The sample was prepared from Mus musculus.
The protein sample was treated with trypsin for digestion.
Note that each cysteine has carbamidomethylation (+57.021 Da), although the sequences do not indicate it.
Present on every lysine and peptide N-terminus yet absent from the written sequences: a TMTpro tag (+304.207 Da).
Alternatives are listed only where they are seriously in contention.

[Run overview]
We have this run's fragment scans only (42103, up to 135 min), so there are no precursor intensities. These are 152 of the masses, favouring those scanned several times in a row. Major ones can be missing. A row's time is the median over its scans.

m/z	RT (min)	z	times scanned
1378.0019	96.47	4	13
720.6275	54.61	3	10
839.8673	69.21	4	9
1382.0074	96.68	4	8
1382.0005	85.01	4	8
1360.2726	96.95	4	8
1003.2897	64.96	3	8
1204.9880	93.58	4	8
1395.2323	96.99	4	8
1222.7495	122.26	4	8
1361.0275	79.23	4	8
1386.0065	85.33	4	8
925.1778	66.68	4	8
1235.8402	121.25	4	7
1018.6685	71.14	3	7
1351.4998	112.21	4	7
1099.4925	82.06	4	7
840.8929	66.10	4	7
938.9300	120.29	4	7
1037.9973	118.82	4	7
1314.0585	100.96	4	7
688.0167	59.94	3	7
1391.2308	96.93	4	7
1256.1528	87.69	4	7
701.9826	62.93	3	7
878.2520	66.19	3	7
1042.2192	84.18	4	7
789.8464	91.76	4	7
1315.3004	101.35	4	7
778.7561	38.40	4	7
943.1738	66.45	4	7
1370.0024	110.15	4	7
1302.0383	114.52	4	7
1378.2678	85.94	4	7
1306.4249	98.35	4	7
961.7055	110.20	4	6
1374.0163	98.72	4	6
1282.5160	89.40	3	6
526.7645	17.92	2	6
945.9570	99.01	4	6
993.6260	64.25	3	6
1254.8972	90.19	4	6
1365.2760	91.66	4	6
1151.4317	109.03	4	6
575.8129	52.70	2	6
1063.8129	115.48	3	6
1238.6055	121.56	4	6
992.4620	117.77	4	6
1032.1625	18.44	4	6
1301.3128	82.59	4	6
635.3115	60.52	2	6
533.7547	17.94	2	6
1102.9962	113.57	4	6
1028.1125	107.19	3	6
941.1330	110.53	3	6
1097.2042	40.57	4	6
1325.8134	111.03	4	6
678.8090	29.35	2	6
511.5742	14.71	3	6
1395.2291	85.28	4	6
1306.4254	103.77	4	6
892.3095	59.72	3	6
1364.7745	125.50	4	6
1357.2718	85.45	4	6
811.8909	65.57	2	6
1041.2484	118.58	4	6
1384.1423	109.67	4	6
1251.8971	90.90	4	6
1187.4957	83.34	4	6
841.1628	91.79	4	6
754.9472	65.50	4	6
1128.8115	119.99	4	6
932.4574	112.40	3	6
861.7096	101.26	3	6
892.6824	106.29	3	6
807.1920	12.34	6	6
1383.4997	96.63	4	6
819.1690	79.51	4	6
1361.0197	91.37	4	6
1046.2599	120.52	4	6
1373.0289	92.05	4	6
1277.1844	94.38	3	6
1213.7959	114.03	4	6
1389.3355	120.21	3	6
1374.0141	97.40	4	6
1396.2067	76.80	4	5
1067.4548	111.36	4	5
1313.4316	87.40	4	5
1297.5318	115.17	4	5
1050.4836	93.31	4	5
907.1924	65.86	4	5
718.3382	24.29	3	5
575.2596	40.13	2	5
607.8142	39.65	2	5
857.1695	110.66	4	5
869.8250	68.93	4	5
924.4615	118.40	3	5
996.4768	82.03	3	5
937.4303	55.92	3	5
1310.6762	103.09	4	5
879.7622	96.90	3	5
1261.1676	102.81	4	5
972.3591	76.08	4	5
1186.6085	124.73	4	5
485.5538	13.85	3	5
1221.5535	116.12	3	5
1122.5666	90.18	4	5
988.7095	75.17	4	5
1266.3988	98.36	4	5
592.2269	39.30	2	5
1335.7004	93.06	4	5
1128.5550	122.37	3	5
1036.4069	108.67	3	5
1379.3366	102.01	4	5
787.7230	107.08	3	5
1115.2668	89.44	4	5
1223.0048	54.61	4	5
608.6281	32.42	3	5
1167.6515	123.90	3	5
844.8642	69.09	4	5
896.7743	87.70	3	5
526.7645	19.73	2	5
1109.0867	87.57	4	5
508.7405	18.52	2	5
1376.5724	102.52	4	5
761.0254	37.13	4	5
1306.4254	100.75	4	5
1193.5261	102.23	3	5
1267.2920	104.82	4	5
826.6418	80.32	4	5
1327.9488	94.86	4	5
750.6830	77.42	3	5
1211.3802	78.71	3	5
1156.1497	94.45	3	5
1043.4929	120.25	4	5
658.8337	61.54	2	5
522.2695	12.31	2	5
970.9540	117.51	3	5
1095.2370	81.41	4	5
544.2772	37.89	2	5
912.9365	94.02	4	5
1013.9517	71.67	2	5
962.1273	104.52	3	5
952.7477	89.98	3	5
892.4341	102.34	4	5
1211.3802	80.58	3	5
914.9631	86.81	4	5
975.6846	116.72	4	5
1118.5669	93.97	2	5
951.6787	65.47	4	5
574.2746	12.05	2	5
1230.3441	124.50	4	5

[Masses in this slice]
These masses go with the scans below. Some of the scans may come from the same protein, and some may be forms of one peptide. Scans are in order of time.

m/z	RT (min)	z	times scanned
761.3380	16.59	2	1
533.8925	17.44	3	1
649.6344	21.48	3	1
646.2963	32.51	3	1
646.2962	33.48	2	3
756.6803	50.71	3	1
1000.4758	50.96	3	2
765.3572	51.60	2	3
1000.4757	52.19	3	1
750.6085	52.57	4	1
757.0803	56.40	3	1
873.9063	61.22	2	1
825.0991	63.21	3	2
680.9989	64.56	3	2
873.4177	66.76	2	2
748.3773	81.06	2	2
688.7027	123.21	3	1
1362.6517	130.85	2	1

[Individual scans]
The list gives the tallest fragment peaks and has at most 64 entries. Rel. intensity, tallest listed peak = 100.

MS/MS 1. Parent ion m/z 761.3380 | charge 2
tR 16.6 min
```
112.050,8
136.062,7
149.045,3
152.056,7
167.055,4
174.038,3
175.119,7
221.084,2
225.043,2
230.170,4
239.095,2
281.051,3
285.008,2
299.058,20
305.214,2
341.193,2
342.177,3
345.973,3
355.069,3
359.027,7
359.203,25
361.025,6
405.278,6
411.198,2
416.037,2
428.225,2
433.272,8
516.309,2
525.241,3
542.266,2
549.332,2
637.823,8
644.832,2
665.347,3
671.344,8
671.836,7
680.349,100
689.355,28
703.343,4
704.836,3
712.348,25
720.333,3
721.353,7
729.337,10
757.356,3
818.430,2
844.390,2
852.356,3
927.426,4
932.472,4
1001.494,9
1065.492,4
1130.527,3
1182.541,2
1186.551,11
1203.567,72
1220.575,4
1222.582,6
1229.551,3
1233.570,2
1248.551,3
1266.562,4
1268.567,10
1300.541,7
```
Leading candidate: QM(ox)SSQNS(ph)PSR
Conf.: very strong, 98%
Alternative assignments: -
Peak annotations:
* 175.119 = y1
* 359.203 = y3
* 433.272 = b1
* 341.193 = y3-H2O
* 342.177 = y3-NH3
* 428.225 = y4-H3PO4
* 542.266 = y5-H3PO4
* 757.356 = y7-H3PO4
* 844.390 = y8-H3PO4
* 516.309 = b2-CH4SO
* 818.430 = b5-CH4SO
* 932.472 = b6-CH4SO
* 1065.492 = b7-H3PO4
* 405.278 = a1
* 712.348 = parent-H3PO4^2
* 729.337 = parent-CH4SO^2
* 305.214 = tag ion

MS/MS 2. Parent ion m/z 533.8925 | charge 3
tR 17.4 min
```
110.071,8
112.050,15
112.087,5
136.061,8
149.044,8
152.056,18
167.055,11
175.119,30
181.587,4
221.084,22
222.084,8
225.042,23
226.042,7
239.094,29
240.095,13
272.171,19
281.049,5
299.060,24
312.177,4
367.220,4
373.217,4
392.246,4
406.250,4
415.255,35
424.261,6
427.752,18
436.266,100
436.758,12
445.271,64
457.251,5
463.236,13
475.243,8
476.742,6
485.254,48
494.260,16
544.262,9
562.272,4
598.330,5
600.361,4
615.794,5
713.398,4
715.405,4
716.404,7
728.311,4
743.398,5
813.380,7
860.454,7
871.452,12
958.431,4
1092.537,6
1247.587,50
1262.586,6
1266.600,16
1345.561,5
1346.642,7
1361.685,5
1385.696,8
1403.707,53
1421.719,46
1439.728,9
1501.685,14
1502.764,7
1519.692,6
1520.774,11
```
Leading candidate: SQRS(ph)DS(ph)YHR
Conf.: moderate, 75%
Alternative assignments: another sequence or form [very weak, 25%]
Peak annotations:
* 175.119 = y1
* 312.177 = y2
* 475.243 = y3
* 392.246 = b1
* 958.431 = b5
* 544.262 = y4-H3PO4
* 373.217 = b4-H3PO4^2
* 860.454 = b5-H3PO4
* 110.071 = H immonium
* 112.087 = R-NH3 immonium

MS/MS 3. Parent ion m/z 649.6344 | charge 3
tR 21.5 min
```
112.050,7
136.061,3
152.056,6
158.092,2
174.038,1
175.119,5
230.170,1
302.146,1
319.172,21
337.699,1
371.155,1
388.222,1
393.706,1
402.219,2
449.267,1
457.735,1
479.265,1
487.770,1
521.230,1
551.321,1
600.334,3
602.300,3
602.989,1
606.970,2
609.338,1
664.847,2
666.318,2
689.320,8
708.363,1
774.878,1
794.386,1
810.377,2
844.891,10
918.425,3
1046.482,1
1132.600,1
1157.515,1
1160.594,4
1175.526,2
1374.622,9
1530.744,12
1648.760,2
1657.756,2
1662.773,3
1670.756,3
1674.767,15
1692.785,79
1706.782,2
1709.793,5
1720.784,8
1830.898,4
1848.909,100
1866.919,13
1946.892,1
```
Leading candidate: SGS(ph)REQAGTPASDGSR
Conf.: strong, 90%
Alternative assignments: S(ph)GSREQAGTPASDGSR [very weak, 10%]
Too few site-determining ions to place the modification firmly.
Peak annotations (best match):
* 175.119 = y1
* 319.172 = y3
* 521.230 = y5
* 689.320 = y7
* 918.425 = y10
* 1046.482 = y11
* 1175.526 = y12
* 666.318 = y13^2
* 449.267 = b2
* 1157.515 = b8
* 158.092 = y1-NH3
* 302.146 = y3-NH3
* 337.699 = b4-H3PO4^2
* 402.219 = b5-H3PO4^2
* 1160.594 = b9-H3PO4
* 664.847 = b11-H3PO4^2
* 708.363 = b12-H3PO4^2
* 1530.744 = b13-H3PO4
* 794.386 = b14-H3PO4^2
* 1946.892 = parent
* 371.155 = int(PASD)

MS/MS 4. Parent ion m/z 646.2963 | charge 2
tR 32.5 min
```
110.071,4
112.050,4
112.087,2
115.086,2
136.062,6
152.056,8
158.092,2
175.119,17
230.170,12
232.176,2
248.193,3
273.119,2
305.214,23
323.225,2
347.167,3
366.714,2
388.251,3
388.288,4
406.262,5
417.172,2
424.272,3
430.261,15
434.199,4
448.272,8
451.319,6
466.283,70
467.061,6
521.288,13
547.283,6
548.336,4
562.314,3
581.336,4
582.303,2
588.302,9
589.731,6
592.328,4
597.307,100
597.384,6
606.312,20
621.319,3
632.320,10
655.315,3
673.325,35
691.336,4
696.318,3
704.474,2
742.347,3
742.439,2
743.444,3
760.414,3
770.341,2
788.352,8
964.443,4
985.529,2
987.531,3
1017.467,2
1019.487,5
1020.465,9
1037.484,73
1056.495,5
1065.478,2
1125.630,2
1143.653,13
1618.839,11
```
Leading candidate: TDGS(ph)ISGDR
Conf.: very strong, 99%
Alternative assignments: -
Peak annotations:
* 175.119 = y1
* 347.167 = y3
* 434.199 = y4
* 547.283 = y5
* 406.262 = b1
* 521.288 = b2
* 158.092 = y1-NH3
* 273.119 = y2-NH3
* 417.172 = y4-NH3
* 673.325 = y7-H3PO4
* 788.352 = y8-H3PO4
* 760.414 = b5-H3PO4
* 1019.487 = b8-H3PO4
* 597.307 = parent-H3PO4^2
* 112.087 = R-NH3 immonium
* 305.214 = tag ion

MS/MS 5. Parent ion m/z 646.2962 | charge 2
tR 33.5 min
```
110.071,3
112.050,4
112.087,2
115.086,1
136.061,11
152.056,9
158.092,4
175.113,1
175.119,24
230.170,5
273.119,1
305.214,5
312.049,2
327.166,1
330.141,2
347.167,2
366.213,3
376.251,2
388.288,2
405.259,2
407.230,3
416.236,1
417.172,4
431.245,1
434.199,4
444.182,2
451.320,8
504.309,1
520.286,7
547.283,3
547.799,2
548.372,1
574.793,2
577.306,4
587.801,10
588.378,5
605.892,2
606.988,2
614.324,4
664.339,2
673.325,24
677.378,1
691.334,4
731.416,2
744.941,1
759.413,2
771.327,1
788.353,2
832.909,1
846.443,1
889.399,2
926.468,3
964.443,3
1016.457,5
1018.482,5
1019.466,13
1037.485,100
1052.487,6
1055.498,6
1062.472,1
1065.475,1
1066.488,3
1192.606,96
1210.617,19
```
The same precursor as scan 4. Shared peaks include that scan's y1, y3, y4 and y5.
Leading candidate: TDGS(ph)ISGDR
Conf.: moderate, 70%
Alternative assignments: T(ph)DGSISGDR [very weak, 30%]
Too few site-determining ions to place the modification firmly.
Peak annotations (best match):
* 175.119 = y1
* 347.167 = y3
* 434.199 = y4
* 547.283 = y5
* 158.092 = y1-NH3
* 273.119 = y2-NH3
* 330.141 = y3-NH3
* 417.172 = y4-NH3
* 673.325 = y7-H3PO4
* 788.353 = y8-H3PO4
* 112.087 = R-NH3 immonium
* 305.214 = tag ion

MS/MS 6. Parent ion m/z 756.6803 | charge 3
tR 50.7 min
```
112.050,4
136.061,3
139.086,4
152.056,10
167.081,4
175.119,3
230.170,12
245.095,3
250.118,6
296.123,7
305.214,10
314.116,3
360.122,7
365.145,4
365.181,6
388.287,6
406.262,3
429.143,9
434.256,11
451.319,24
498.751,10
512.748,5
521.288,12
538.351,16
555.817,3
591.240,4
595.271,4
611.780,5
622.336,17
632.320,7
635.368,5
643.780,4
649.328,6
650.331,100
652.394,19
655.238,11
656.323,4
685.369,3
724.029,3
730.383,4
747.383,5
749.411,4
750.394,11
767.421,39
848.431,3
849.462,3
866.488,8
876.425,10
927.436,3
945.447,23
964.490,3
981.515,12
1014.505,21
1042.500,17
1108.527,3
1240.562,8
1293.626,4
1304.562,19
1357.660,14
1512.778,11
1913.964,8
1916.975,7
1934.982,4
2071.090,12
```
Leading candidate: ESEPES(ph)PM(ox)DVDNSK
Conf.: very strong, 99%
Alternative assignments: -
Peak annotations:
* 451.319 = y1
* 538.351 = y2
* 652.394 = y3
* 767.421 = y4
* 866.488 = y5
* 981.515 = y6
* 434.256 = b1
* 521.288 = b2
* 650.331 = b3
* 747.383 = b4
* 876.425 = b5
* 635.368 = y3-NH3
* 749.411 = y4-H2O
* 750.394 = y4-NH3
* 849.462 = y5-NH3
* 964.490 = y6-NH3
* 632.320 = b3-H2O
* 945.447 = b6-H3PO4
* 1042.500 = b7-H3PO4
* 1304.562 = b9-H3PO4
* 406.262 = a1
* 622.336 = a3
* 848.431 = a5
* 245.095 = int(PM(ox))
* 360.122 = int(PM(ox)D)
* 305.214 = tag ion

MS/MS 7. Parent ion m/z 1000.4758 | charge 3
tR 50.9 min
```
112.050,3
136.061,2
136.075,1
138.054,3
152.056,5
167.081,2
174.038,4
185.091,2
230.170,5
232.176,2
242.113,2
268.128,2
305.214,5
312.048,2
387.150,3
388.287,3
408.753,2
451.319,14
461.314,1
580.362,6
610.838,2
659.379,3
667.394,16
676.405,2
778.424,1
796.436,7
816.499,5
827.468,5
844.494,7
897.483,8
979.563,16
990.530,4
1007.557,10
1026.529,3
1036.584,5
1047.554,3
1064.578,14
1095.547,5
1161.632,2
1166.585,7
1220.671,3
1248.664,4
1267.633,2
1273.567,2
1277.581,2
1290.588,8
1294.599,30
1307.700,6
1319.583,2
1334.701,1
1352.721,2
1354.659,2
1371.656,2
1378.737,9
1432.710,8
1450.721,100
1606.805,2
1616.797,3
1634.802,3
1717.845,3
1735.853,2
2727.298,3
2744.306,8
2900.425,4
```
Leading candidate: RTGGPAYGPSSDPSTAS(ph)ETESEK
Conf.: very strong, 99%
Alternative assignments: -
Peak annotations:
* 451.319 = y1
* 580.362 = y2
* 667.394 = y3
* 796.436 = y4
* 897.483 = y5
* 1026.529 = y6
* 461.314 = b1
* 676.405 = b4
* 844.494 = b6
* 1007.557 = b7
* 1064.578 = b8
* 1161.632 = b9
* 1248.664 = b10
* 1450.721 = b12
* 1634.802 = b14
* 1735.853 = b15
* 778.424 = y4-H2O
* 1095.547 = y7-H3PO4
* 1166.585 = y8-H3PO4
* 1267.633 = y9-H3PO4
* 1354.659 = y10-H3PO4
* 659.379 = b4-NH3
* 827.468 = b6-NH3
* 990.530 = b7-NH3
* 1047.554 = b8-NH3
* 1432.710 = b12-H2O
* 1616.797 = b14-H2O
* 1717.845 = b15-H2O
* 816.499 = a6
* 979.563 = a7
* 1036.584 = a8
* 1220.671 = a10
* 1606.805 = a14
* 167.081 = int(PS-H2O)
* 185.091 = int(PS)
* 242.113 = int(GPS)
* 387.150 = int(PSSD)
* 136.075 = Y immonium
* 305.214 = tag ion

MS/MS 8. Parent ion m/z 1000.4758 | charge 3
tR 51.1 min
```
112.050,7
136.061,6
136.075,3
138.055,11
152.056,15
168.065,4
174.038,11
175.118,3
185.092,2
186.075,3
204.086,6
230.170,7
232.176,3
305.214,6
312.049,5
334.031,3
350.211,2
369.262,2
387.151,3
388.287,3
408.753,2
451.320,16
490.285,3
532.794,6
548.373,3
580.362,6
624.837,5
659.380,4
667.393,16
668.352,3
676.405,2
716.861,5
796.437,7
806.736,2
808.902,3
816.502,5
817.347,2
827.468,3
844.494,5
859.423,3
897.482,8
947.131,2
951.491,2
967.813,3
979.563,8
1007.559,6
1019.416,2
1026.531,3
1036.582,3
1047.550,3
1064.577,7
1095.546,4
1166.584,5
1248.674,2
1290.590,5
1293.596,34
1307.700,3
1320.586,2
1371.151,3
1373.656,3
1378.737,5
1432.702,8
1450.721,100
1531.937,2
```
Same precursor as scan 7 and at about the same time. A modification may sit on another residue here, which would move the fragments between the two sites. The peaks in common include scan 7's b10, b12, y1, y2, y3, y4, y5 and y6.
Leading candidate: RTGGPAYGPSSDPS(ph)TASETESEK
Conf.: moderate, 65%
Alternative assignments: RTGGPAYGPSSDPSTAS(ph)ETESEK [very weak, 25%]; RTGGPAYGPSSDPST(ph)ASETESEK [very weak, 5%]
Too few site-determining ions to place the modification firmly.
Peak annotations (best match):
* 451.320 = y1
* 580.362 = y2
* 667.393 = y3
* 796.437 = y4
* 897.482 = y5
* 1026.531 = y6
* 676.405 = b4
* 844.494 = b6
* 1007.559 = b7
* 1064.577 = b8
* 532.794 = b8^2
* 1248.674 = b10
* 624.837 = b10^2
* 668.352 = b11^2
* 1450.721 = b12
* 1095.546 = y7-H2O
* 1166.584 = y8-H2O
* 659.380 = b4-NH3
* 827.468 = b6-NH3
* 1047.550 = b8-NH3
* 1432.702 = b12-H2O
* 716.861 = b12-H2O^2
* 808.902 = b14-H3PO4^2
* 859.423 = b15-H3PO4^2
* 816.502 = a6
* 979.563 = a7
* 1036.582 = a8
* 967.813 = parent-H3PO4^3
* 185.092 = int(PS)
* 387.151 = int(PSSD)
* 136.075 = Y immonium
* 305.214 = tag ion

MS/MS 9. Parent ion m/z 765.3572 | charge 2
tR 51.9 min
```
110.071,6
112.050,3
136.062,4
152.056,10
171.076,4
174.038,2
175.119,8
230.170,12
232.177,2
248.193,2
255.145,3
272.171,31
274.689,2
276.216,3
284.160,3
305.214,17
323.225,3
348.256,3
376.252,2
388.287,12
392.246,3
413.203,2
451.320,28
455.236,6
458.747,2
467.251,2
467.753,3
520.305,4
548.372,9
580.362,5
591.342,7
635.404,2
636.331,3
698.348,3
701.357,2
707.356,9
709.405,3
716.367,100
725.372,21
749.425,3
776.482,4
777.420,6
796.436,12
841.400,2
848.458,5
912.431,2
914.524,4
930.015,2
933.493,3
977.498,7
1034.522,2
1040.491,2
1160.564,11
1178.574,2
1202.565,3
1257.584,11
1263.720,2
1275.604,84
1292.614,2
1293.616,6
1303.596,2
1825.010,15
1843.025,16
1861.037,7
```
Leading candidate: SQAWAEGGS(ph)PR
Conf.: very strong, 99%
Alternative assignments: -
Peak annotations:
* 175.119 = y1
* 272.171 = y2
* 392.246 = b1
* 520.305 = b2
* 591.342 = b3
* 777.420 = b4
* 848.458 = b5
* 977.498 = b6
* 1034.522 = b7
* 255.145 = y2-NH3
* 455.236 = y5-H3PO4
* 841.400 = y8-H3PO4
* 912.431 = y9-H3PO4
* 1040.491 = y10-H3PO4
* 1160.564 = b9-H3PO4
* 749.425 = a4
* 716.367 = parent-H3PO4^2
* 305.214 = tag ion

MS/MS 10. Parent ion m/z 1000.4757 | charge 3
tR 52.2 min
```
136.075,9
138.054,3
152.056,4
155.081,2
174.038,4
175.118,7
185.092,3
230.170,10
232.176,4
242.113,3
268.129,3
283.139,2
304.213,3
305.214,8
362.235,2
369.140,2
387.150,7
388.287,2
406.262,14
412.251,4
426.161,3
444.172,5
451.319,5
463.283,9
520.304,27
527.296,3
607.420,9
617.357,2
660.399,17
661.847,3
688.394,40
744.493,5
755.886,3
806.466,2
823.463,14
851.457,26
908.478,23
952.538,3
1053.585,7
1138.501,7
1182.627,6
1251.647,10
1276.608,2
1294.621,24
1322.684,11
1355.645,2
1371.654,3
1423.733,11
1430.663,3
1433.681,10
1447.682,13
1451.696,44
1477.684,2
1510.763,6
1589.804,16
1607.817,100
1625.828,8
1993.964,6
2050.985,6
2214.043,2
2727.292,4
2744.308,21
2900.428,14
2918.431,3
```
Leading candidate: TGGPAYGPSSDPSTAS(ph)ETESEKR
Conf.: very strong, 99%
Alternative assignments: -
Peak annotations:
* 175.118 = y1
* 607.420 = y2
* 304.213 = y2^2
* 412.251 = y4^2
* 952.538 = y5
* 1053.585 = y6
* 527.296 = y6^2
* 1182.627 = y7
* 406.262 = b1
* 463.283 = b2
* 520.304 = b3
* 617.357 = b4
* 688.394 = b5
* 851.457 = b6
* 908.478 = b7
* 1294.621 = b11
* 806.466 = y4-NH3
* 1251.647 = y8-H3PO4
* 1322.684 = y9-H3PO4
* 661.847 = y9-H3PO4^2
* 1423.733 = y10-H3PO4
* 1510.763 = y11-H3PO4
* 755.886 = y11-H3PO4^2
* 1607.817 = y12-H3PO4
* 1993.964 = y16-H3PO4
* 2050.985 = y17-H3PO4
* 2214.043 = y18-H3PO4
* 1276.608 = b11-H2O
* 660.399 = a5
* 823.463 = a6
* 155.081 = int(GP)
* 185.092 = int(PS)
* 242.113 = int(GPS)
* 283.139 = int(GGPA)
* 387.150 = int(PSSD)
* 136.075 = Y immonium
* 305.214 = tag ion

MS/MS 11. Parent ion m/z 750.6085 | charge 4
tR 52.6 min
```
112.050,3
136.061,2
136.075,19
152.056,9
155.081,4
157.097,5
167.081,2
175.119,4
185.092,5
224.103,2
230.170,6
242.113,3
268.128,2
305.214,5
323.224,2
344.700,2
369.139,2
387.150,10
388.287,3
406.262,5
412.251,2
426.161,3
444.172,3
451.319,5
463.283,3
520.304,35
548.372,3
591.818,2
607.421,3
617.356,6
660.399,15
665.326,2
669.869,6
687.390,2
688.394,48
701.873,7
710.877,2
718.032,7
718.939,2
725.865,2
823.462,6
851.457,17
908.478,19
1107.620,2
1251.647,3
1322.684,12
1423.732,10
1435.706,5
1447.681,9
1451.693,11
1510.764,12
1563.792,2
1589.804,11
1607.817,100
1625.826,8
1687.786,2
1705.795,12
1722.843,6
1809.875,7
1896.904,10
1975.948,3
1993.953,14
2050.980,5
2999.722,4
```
Same neutral mass as scan 10, in a different charge state and at about the same time. Recurring here: scan 10's b3, b4, b5, b6, b7, y1, y2 and y4^2.
Leading candidate: TGGPAYGPSSDPSTAS(ph)ETESEKR
Conf.: strong, 90%
Alternative assignments: TGGPAYGPSSDPSTASET(ph)ESEKR [very weak, 5%]
Too few site-determining ions to place the modification firmly.
Peak annotations (best match):
* 175.119 = y1
* 607.421 = y2
* 412.251 = y4^2
* 591.818 = y7^2
* 1705.795 = y12
* 406.262 = b1
* 463.283 = b2
* 520.304 = b3
* 617.356 = b4
* 688.394 = b5
* 851.457 = b6
* 908.478 = b7
* 1251.647 = y8-H3PO4
* 1322.684 = y9-H3PO4
* 1423.732 = y10-H3PO4
* 1510.764 = y11-H3PO4
* 1607.817 = y12-H3PO4
* 1687.786 = y12-H2O
* 1722.843 = y13-H3PO4
* 1809.875 = y14-H3PO4
* 1896.904 = y15-H3PO4
* 1993.953 = y16-H3PO4
* 2050.980 = y17-H3PO4
* 660.399 = a5
* 823.462 = a6
* 155.081 = int(GP)
* 157.097 = int(PS-CO)
* 167.081 = int(PS-H2O)
* 185.092 = int(PS)
* 224.103 = int(GPS-H2O)
* 242.113 = int(GPS)
* 387.150 = int(PSSD)
* 136.075 = Y immonium
* 305.214 = tag ion

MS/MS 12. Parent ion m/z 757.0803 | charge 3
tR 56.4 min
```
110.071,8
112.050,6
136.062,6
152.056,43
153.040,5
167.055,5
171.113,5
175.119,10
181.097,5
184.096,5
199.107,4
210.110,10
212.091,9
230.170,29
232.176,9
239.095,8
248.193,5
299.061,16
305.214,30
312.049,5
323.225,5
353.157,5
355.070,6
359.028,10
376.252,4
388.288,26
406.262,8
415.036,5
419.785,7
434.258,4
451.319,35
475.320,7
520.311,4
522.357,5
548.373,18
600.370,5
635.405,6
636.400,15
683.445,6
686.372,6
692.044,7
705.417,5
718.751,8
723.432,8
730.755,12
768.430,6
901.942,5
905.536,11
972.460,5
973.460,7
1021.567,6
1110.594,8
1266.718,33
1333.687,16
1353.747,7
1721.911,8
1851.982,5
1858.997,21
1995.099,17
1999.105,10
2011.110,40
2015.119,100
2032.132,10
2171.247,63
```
Leading candidate: TKPSEDSLS(ph)GQK
Conf.: moderate, 70%
Alternative assignments: TKPSEDS(ph)LSGQK [very weak, 30%]
Too few site-determining ions to place the modification firmly.
Peak annotations (best match):
* 451.319 = y1
* 636.400 = y3
* 406.262 = b1
* 419.785 = b2^2
* 1266.718 = b6
* 1353.747 = b7
* 705.417 = y4-H3PO4
* 905.536 = y6-H3PO4
* 1333.687 = y10-H3PO4
* 768.430 = b9-H3PO4^2
* 305.214 = tag ion

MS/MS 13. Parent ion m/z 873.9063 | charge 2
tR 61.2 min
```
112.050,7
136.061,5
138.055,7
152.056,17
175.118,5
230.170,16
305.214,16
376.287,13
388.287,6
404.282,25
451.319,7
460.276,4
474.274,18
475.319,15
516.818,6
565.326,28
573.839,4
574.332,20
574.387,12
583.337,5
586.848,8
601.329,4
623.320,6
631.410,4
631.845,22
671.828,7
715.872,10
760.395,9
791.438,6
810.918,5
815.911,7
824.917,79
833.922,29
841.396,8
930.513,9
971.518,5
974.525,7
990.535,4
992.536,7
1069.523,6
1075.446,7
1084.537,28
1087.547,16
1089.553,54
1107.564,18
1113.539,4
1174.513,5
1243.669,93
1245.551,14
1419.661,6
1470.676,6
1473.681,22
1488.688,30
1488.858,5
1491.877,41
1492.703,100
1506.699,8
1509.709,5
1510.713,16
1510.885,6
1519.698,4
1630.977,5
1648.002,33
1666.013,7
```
Leading candidate: VAVGCRLS(ph)N(deam)GEAE
Conf.: strong, 90%
Alternative assignments: -
Peak annotations:
* 404.282 = b1
* 475.319 = b2
* 574.387 = b3
* 631.410 = b4
* 791.438 = b5
* 474.274 = b6^2
* 671.828 = b9^2
* 1075.446 = y10-H3PO4
* 1174.513 = y11-H3PO4
* 1245.551 = y12-H3PO4
* 930.513 = b6-NH3
* 565.326 = b8-H3PO4^2
* 1510.713 = b11-H2O
* 715.872 = b11-H3PO4^2
* 376.287 = a1
* 824.917 = parent-H3PO4^2
* 305.214 = tag ion

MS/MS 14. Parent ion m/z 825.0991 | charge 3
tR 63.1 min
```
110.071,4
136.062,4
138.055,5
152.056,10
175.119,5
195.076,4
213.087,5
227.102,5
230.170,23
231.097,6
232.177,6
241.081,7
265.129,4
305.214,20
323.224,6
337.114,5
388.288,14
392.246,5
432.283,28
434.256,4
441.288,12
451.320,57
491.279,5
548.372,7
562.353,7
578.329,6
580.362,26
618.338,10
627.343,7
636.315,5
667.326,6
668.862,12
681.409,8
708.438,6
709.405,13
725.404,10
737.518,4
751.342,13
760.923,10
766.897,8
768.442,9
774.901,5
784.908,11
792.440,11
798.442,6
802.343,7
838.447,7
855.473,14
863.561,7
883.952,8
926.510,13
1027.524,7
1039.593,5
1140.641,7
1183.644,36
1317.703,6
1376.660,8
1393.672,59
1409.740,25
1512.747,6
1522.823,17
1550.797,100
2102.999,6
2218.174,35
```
Leading candidate: KGS(ph)PCDTLASSTEK
Conf.: very strong, 99%
Alternative assignments: -
Peak annotations:
* 451.320 = y1
* 580.362 = y2
* 681.409 = y3
* 768.442 = y4
* 855.473 = y5
* 926.510 = y6
* 1039.593 = y7
* 1140.641 = y8
* 1512.747 = y11
* 737.518 = b1
* 667.326 = b6^2
* 562.353 = y2-H2O
* 838.447 = y5-NH3
* 863.561 = b3-H3PO4
* 432.283 = b3-H3PO4^2
* 618.338 = b6-H3PO4^2
* 668.862 = b7-H3PO4^2
* 725.404 = b8-H3PO4^2
* 760.923 = b9-H3PO4^2
* 792.440 = parent-H3PO4^3
* 305.214 = tag ion

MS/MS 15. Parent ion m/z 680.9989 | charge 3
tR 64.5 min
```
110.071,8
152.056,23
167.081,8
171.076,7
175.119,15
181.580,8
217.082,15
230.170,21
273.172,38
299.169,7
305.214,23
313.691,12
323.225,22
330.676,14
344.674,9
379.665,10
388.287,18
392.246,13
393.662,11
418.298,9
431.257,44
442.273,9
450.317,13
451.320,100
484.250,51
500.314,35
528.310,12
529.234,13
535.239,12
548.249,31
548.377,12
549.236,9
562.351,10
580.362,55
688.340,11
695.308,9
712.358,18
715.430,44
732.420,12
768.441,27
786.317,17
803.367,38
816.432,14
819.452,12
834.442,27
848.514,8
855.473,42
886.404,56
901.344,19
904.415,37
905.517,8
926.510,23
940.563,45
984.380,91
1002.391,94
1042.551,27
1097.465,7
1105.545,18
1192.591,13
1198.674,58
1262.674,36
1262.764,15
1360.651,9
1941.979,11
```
Relative to scan 14, this peptide measures about 432.30 Da lighter. Recurring here: that scan's y1, y2, y4, y5 and y6.
Leading candidate: GS(ph)PCDTLASSTEK
Conf.: very strong, 99%
Alternative assignments: -
Peak annotations:
* 451.320 = y1
* 580.362 = y2
* 768.441 = y4
* 855.473 = y5
* 926.510 = y6
* 529.234 = b2
* 786.317 = b4
* 901.344 = b5
* 1002.391 = b6
* 562.351 = y2-H2O
* 431.257 = b2-H3PO4
* 528.310 = b3-H3PO4
* 688.340 = b4-H3PO4
* 803.367 = b5-H3PO4
* 904.415 = b6-H3PO4
* 984.380 = b6-H2O
* 1097.465 = b7-H2O
* 217.082 = int(DT)
* 305.214 = tag ion

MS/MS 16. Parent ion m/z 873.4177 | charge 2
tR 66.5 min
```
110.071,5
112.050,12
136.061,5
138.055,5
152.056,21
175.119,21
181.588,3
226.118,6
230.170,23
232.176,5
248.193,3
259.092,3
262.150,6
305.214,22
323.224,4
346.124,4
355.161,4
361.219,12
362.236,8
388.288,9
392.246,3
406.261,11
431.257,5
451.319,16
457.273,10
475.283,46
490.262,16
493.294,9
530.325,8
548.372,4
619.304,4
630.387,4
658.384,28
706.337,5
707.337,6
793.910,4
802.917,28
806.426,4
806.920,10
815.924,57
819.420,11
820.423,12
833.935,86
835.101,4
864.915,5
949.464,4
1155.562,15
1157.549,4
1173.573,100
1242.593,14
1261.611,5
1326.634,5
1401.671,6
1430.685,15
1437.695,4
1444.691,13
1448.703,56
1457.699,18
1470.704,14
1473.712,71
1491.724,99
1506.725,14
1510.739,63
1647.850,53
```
Leading candidate: TS(ph)PQELSEEVSR
Conf.: very strong, 99%
Alternative assignments: -
Peak annotations:
* 175.119 = y1
* 262.150 = y2
* 361.219 = y3
* 490.262 = y4
* 619.304 = y5
* 706.337 = y6
* 819.420 = y7
* 1173.573 = y10
* 406.261 = b1
* 1155.562 = y10-H2O
* 1242.593 = y11-H3PO4
* 475.283 = b2-H3PO4
* 346.124 = int(SEE)
* 355.161 = int(PQE)
* 305.214 = tag ion
* 820.423 = y7 iso1

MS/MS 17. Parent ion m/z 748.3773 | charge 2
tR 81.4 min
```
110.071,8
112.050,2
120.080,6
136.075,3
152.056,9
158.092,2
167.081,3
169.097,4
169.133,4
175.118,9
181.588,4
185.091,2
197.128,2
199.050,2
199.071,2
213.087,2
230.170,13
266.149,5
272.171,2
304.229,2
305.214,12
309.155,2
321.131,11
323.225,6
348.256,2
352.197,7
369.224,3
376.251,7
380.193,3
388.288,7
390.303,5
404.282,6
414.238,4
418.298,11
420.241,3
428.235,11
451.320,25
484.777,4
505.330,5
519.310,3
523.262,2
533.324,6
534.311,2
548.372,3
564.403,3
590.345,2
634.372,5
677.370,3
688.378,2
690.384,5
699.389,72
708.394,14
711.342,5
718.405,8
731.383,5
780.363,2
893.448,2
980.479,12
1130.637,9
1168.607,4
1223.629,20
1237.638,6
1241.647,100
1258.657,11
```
Leading candidate: ISIS(ph)TSGGSFR
Conf.: strong, 95%
Alternative assignments: -
Peak annotations:
* 175.118 = y1
* 523.262 = y5
* 711.342 = y7
* 418.298 = b1
* 505.330 = b2
* 158.092 = y1-NH3
* 780.363 = y8-H3PO4
* 893.448 = y9-H3PO4
* 980.479 = y10-H3PO4
* 390.303 = a1
* 699.389 = parent-H3PO4^2
* 120.080 = F immonium
* 305.214 = tag ion

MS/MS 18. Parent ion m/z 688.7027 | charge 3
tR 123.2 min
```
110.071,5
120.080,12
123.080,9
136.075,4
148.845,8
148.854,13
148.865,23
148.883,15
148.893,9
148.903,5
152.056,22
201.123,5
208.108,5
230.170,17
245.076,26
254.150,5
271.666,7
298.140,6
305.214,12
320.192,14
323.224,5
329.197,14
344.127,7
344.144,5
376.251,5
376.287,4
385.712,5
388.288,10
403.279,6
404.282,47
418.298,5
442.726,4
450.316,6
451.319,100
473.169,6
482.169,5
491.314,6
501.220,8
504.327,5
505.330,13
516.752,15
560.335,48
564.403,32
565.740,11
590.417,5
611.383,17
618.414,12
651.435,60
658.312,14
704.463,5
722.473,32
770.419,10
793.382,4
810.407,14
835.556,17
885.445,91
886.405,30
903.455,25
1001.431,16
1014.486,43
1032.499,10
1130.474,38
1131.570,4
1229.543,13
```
Leading candidate: VSS(ph)PMDEVLASLK
Conf.: very strong, 99%
Alternative assignments: -
Peak annotations:
* 451.319 = y1
* 564.403 = y2
* 651.435 = y3
* 722.473 = y4
* 835.556 = y5
* 404.282 = b1
* 491.314 = b2
* 658.312 = b3
* 886.405 = b5
* 1001.431 = b6
* 1130.474 = b7
* 1229.543 = b8
* 704.463 = y4-H2O
* 560.335 = b3-H3PO4
* 903.455 = b6-H3PO4
* 1032.499 = b7-H3PO4
* 1131.570 = b8-H3PO4
* 376.287 = a1
* 201.123 = int(SL)
* 245.076 = int(DE)
* 344.127 = int(PMD)
* 344.144 = int(DEV)
* 473.169 = int(PMDE)
* 305.214 = tag ion

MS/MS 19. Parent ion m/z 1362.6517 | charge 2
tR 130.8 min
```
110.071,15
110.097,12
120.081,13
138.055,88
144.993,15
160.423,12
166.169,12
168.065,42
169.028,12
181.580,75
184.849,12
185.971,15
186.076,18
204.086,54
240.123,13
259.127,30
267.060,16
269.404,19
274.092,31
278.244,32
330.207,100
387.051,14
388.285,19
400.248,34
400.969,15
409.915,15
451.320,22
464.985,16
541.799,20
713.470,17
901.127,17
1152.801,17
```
Leading candidate: unidentified

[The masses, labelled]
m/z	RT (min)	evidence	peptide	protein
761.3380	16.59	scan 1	QM(ox)SSQNS(ph)PSR	Ncoa1
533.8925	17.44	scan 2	SQRS(ph)DS(ph)YHR (uncertain)	Nktr, if the peptide is right
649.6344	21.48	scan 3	SGS(ph)REQAGTPASDGSR (site uncertain)	Jmy
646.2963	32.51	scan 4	TDGS(ph)ISGDR	Fxr2
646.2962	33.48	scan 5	TDGS(ph)ISGDR (site uncertain)	Fxr2
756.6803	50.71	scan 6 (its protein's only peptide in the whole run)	ESEPES(ph)PM(ox)DVDNSK	Parg (rests on one peptide)
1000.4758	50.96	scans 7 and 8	RTGGPAYGPSSDPSTAS(ph)ETESEK	Fxr2
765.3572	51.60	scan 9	SQAWAEGGS(ph)PR	Jmy
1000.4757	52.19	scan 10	TGGPAYGPSSDPSTAS(ph)ETESEKR	Fxr2
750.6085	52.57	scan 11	TGGPAYGPSSDPSTAS(ph)ETESEKR (site uncertain)	Fxr2
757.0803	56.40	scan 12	TKPSEDSLS(ph)GQK (site uncertain)	Fxr2
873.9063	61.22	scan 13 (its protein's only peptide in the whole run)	VAVGCRLS(ph)N(deam)GEAE	Llgl2 (rests on one peptide)
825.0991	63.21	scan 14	KGS(ph)PCDTLASSTEK	Ncoa1
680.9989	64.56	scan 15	GS(ph)PCDTLASSTEK	Ncoa1
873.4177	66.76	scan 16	TS(ph)PQELSEEVSR	Nedd4l
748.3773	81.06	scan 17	ISIS(ph)TSGGSFR	KRT5 of Homo sapiens (or a close relative), a contaminant
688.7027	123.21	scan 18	VSS(ph)PMDEVLASLK	Jmy
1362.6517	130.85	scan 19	unlabelled	-

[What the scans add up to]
- Scans 1, 14 and 15: 3 peptides of Nuclear receptor coactivator 1 (Ncoa1, P70365). These scans cover residues 20-33 and 564-573 of its 1447 residues.
- Scans 3, 9 and 18: 3 peptides of Junction-mediating and -regulatory protein (Jmy, Q9QXM1). These scans cover residues 56-71, 100-110 and 882-894 of its 983 residues.
- Scans 4, 5, 7, 8, 10, 11 and 12: 4 peptides of FMR1 autosomal homolog 2 (Fxr2, A0A991EKZ2). These scans cover residues 514-537, 675-683 and 707-718 of its 749 residues.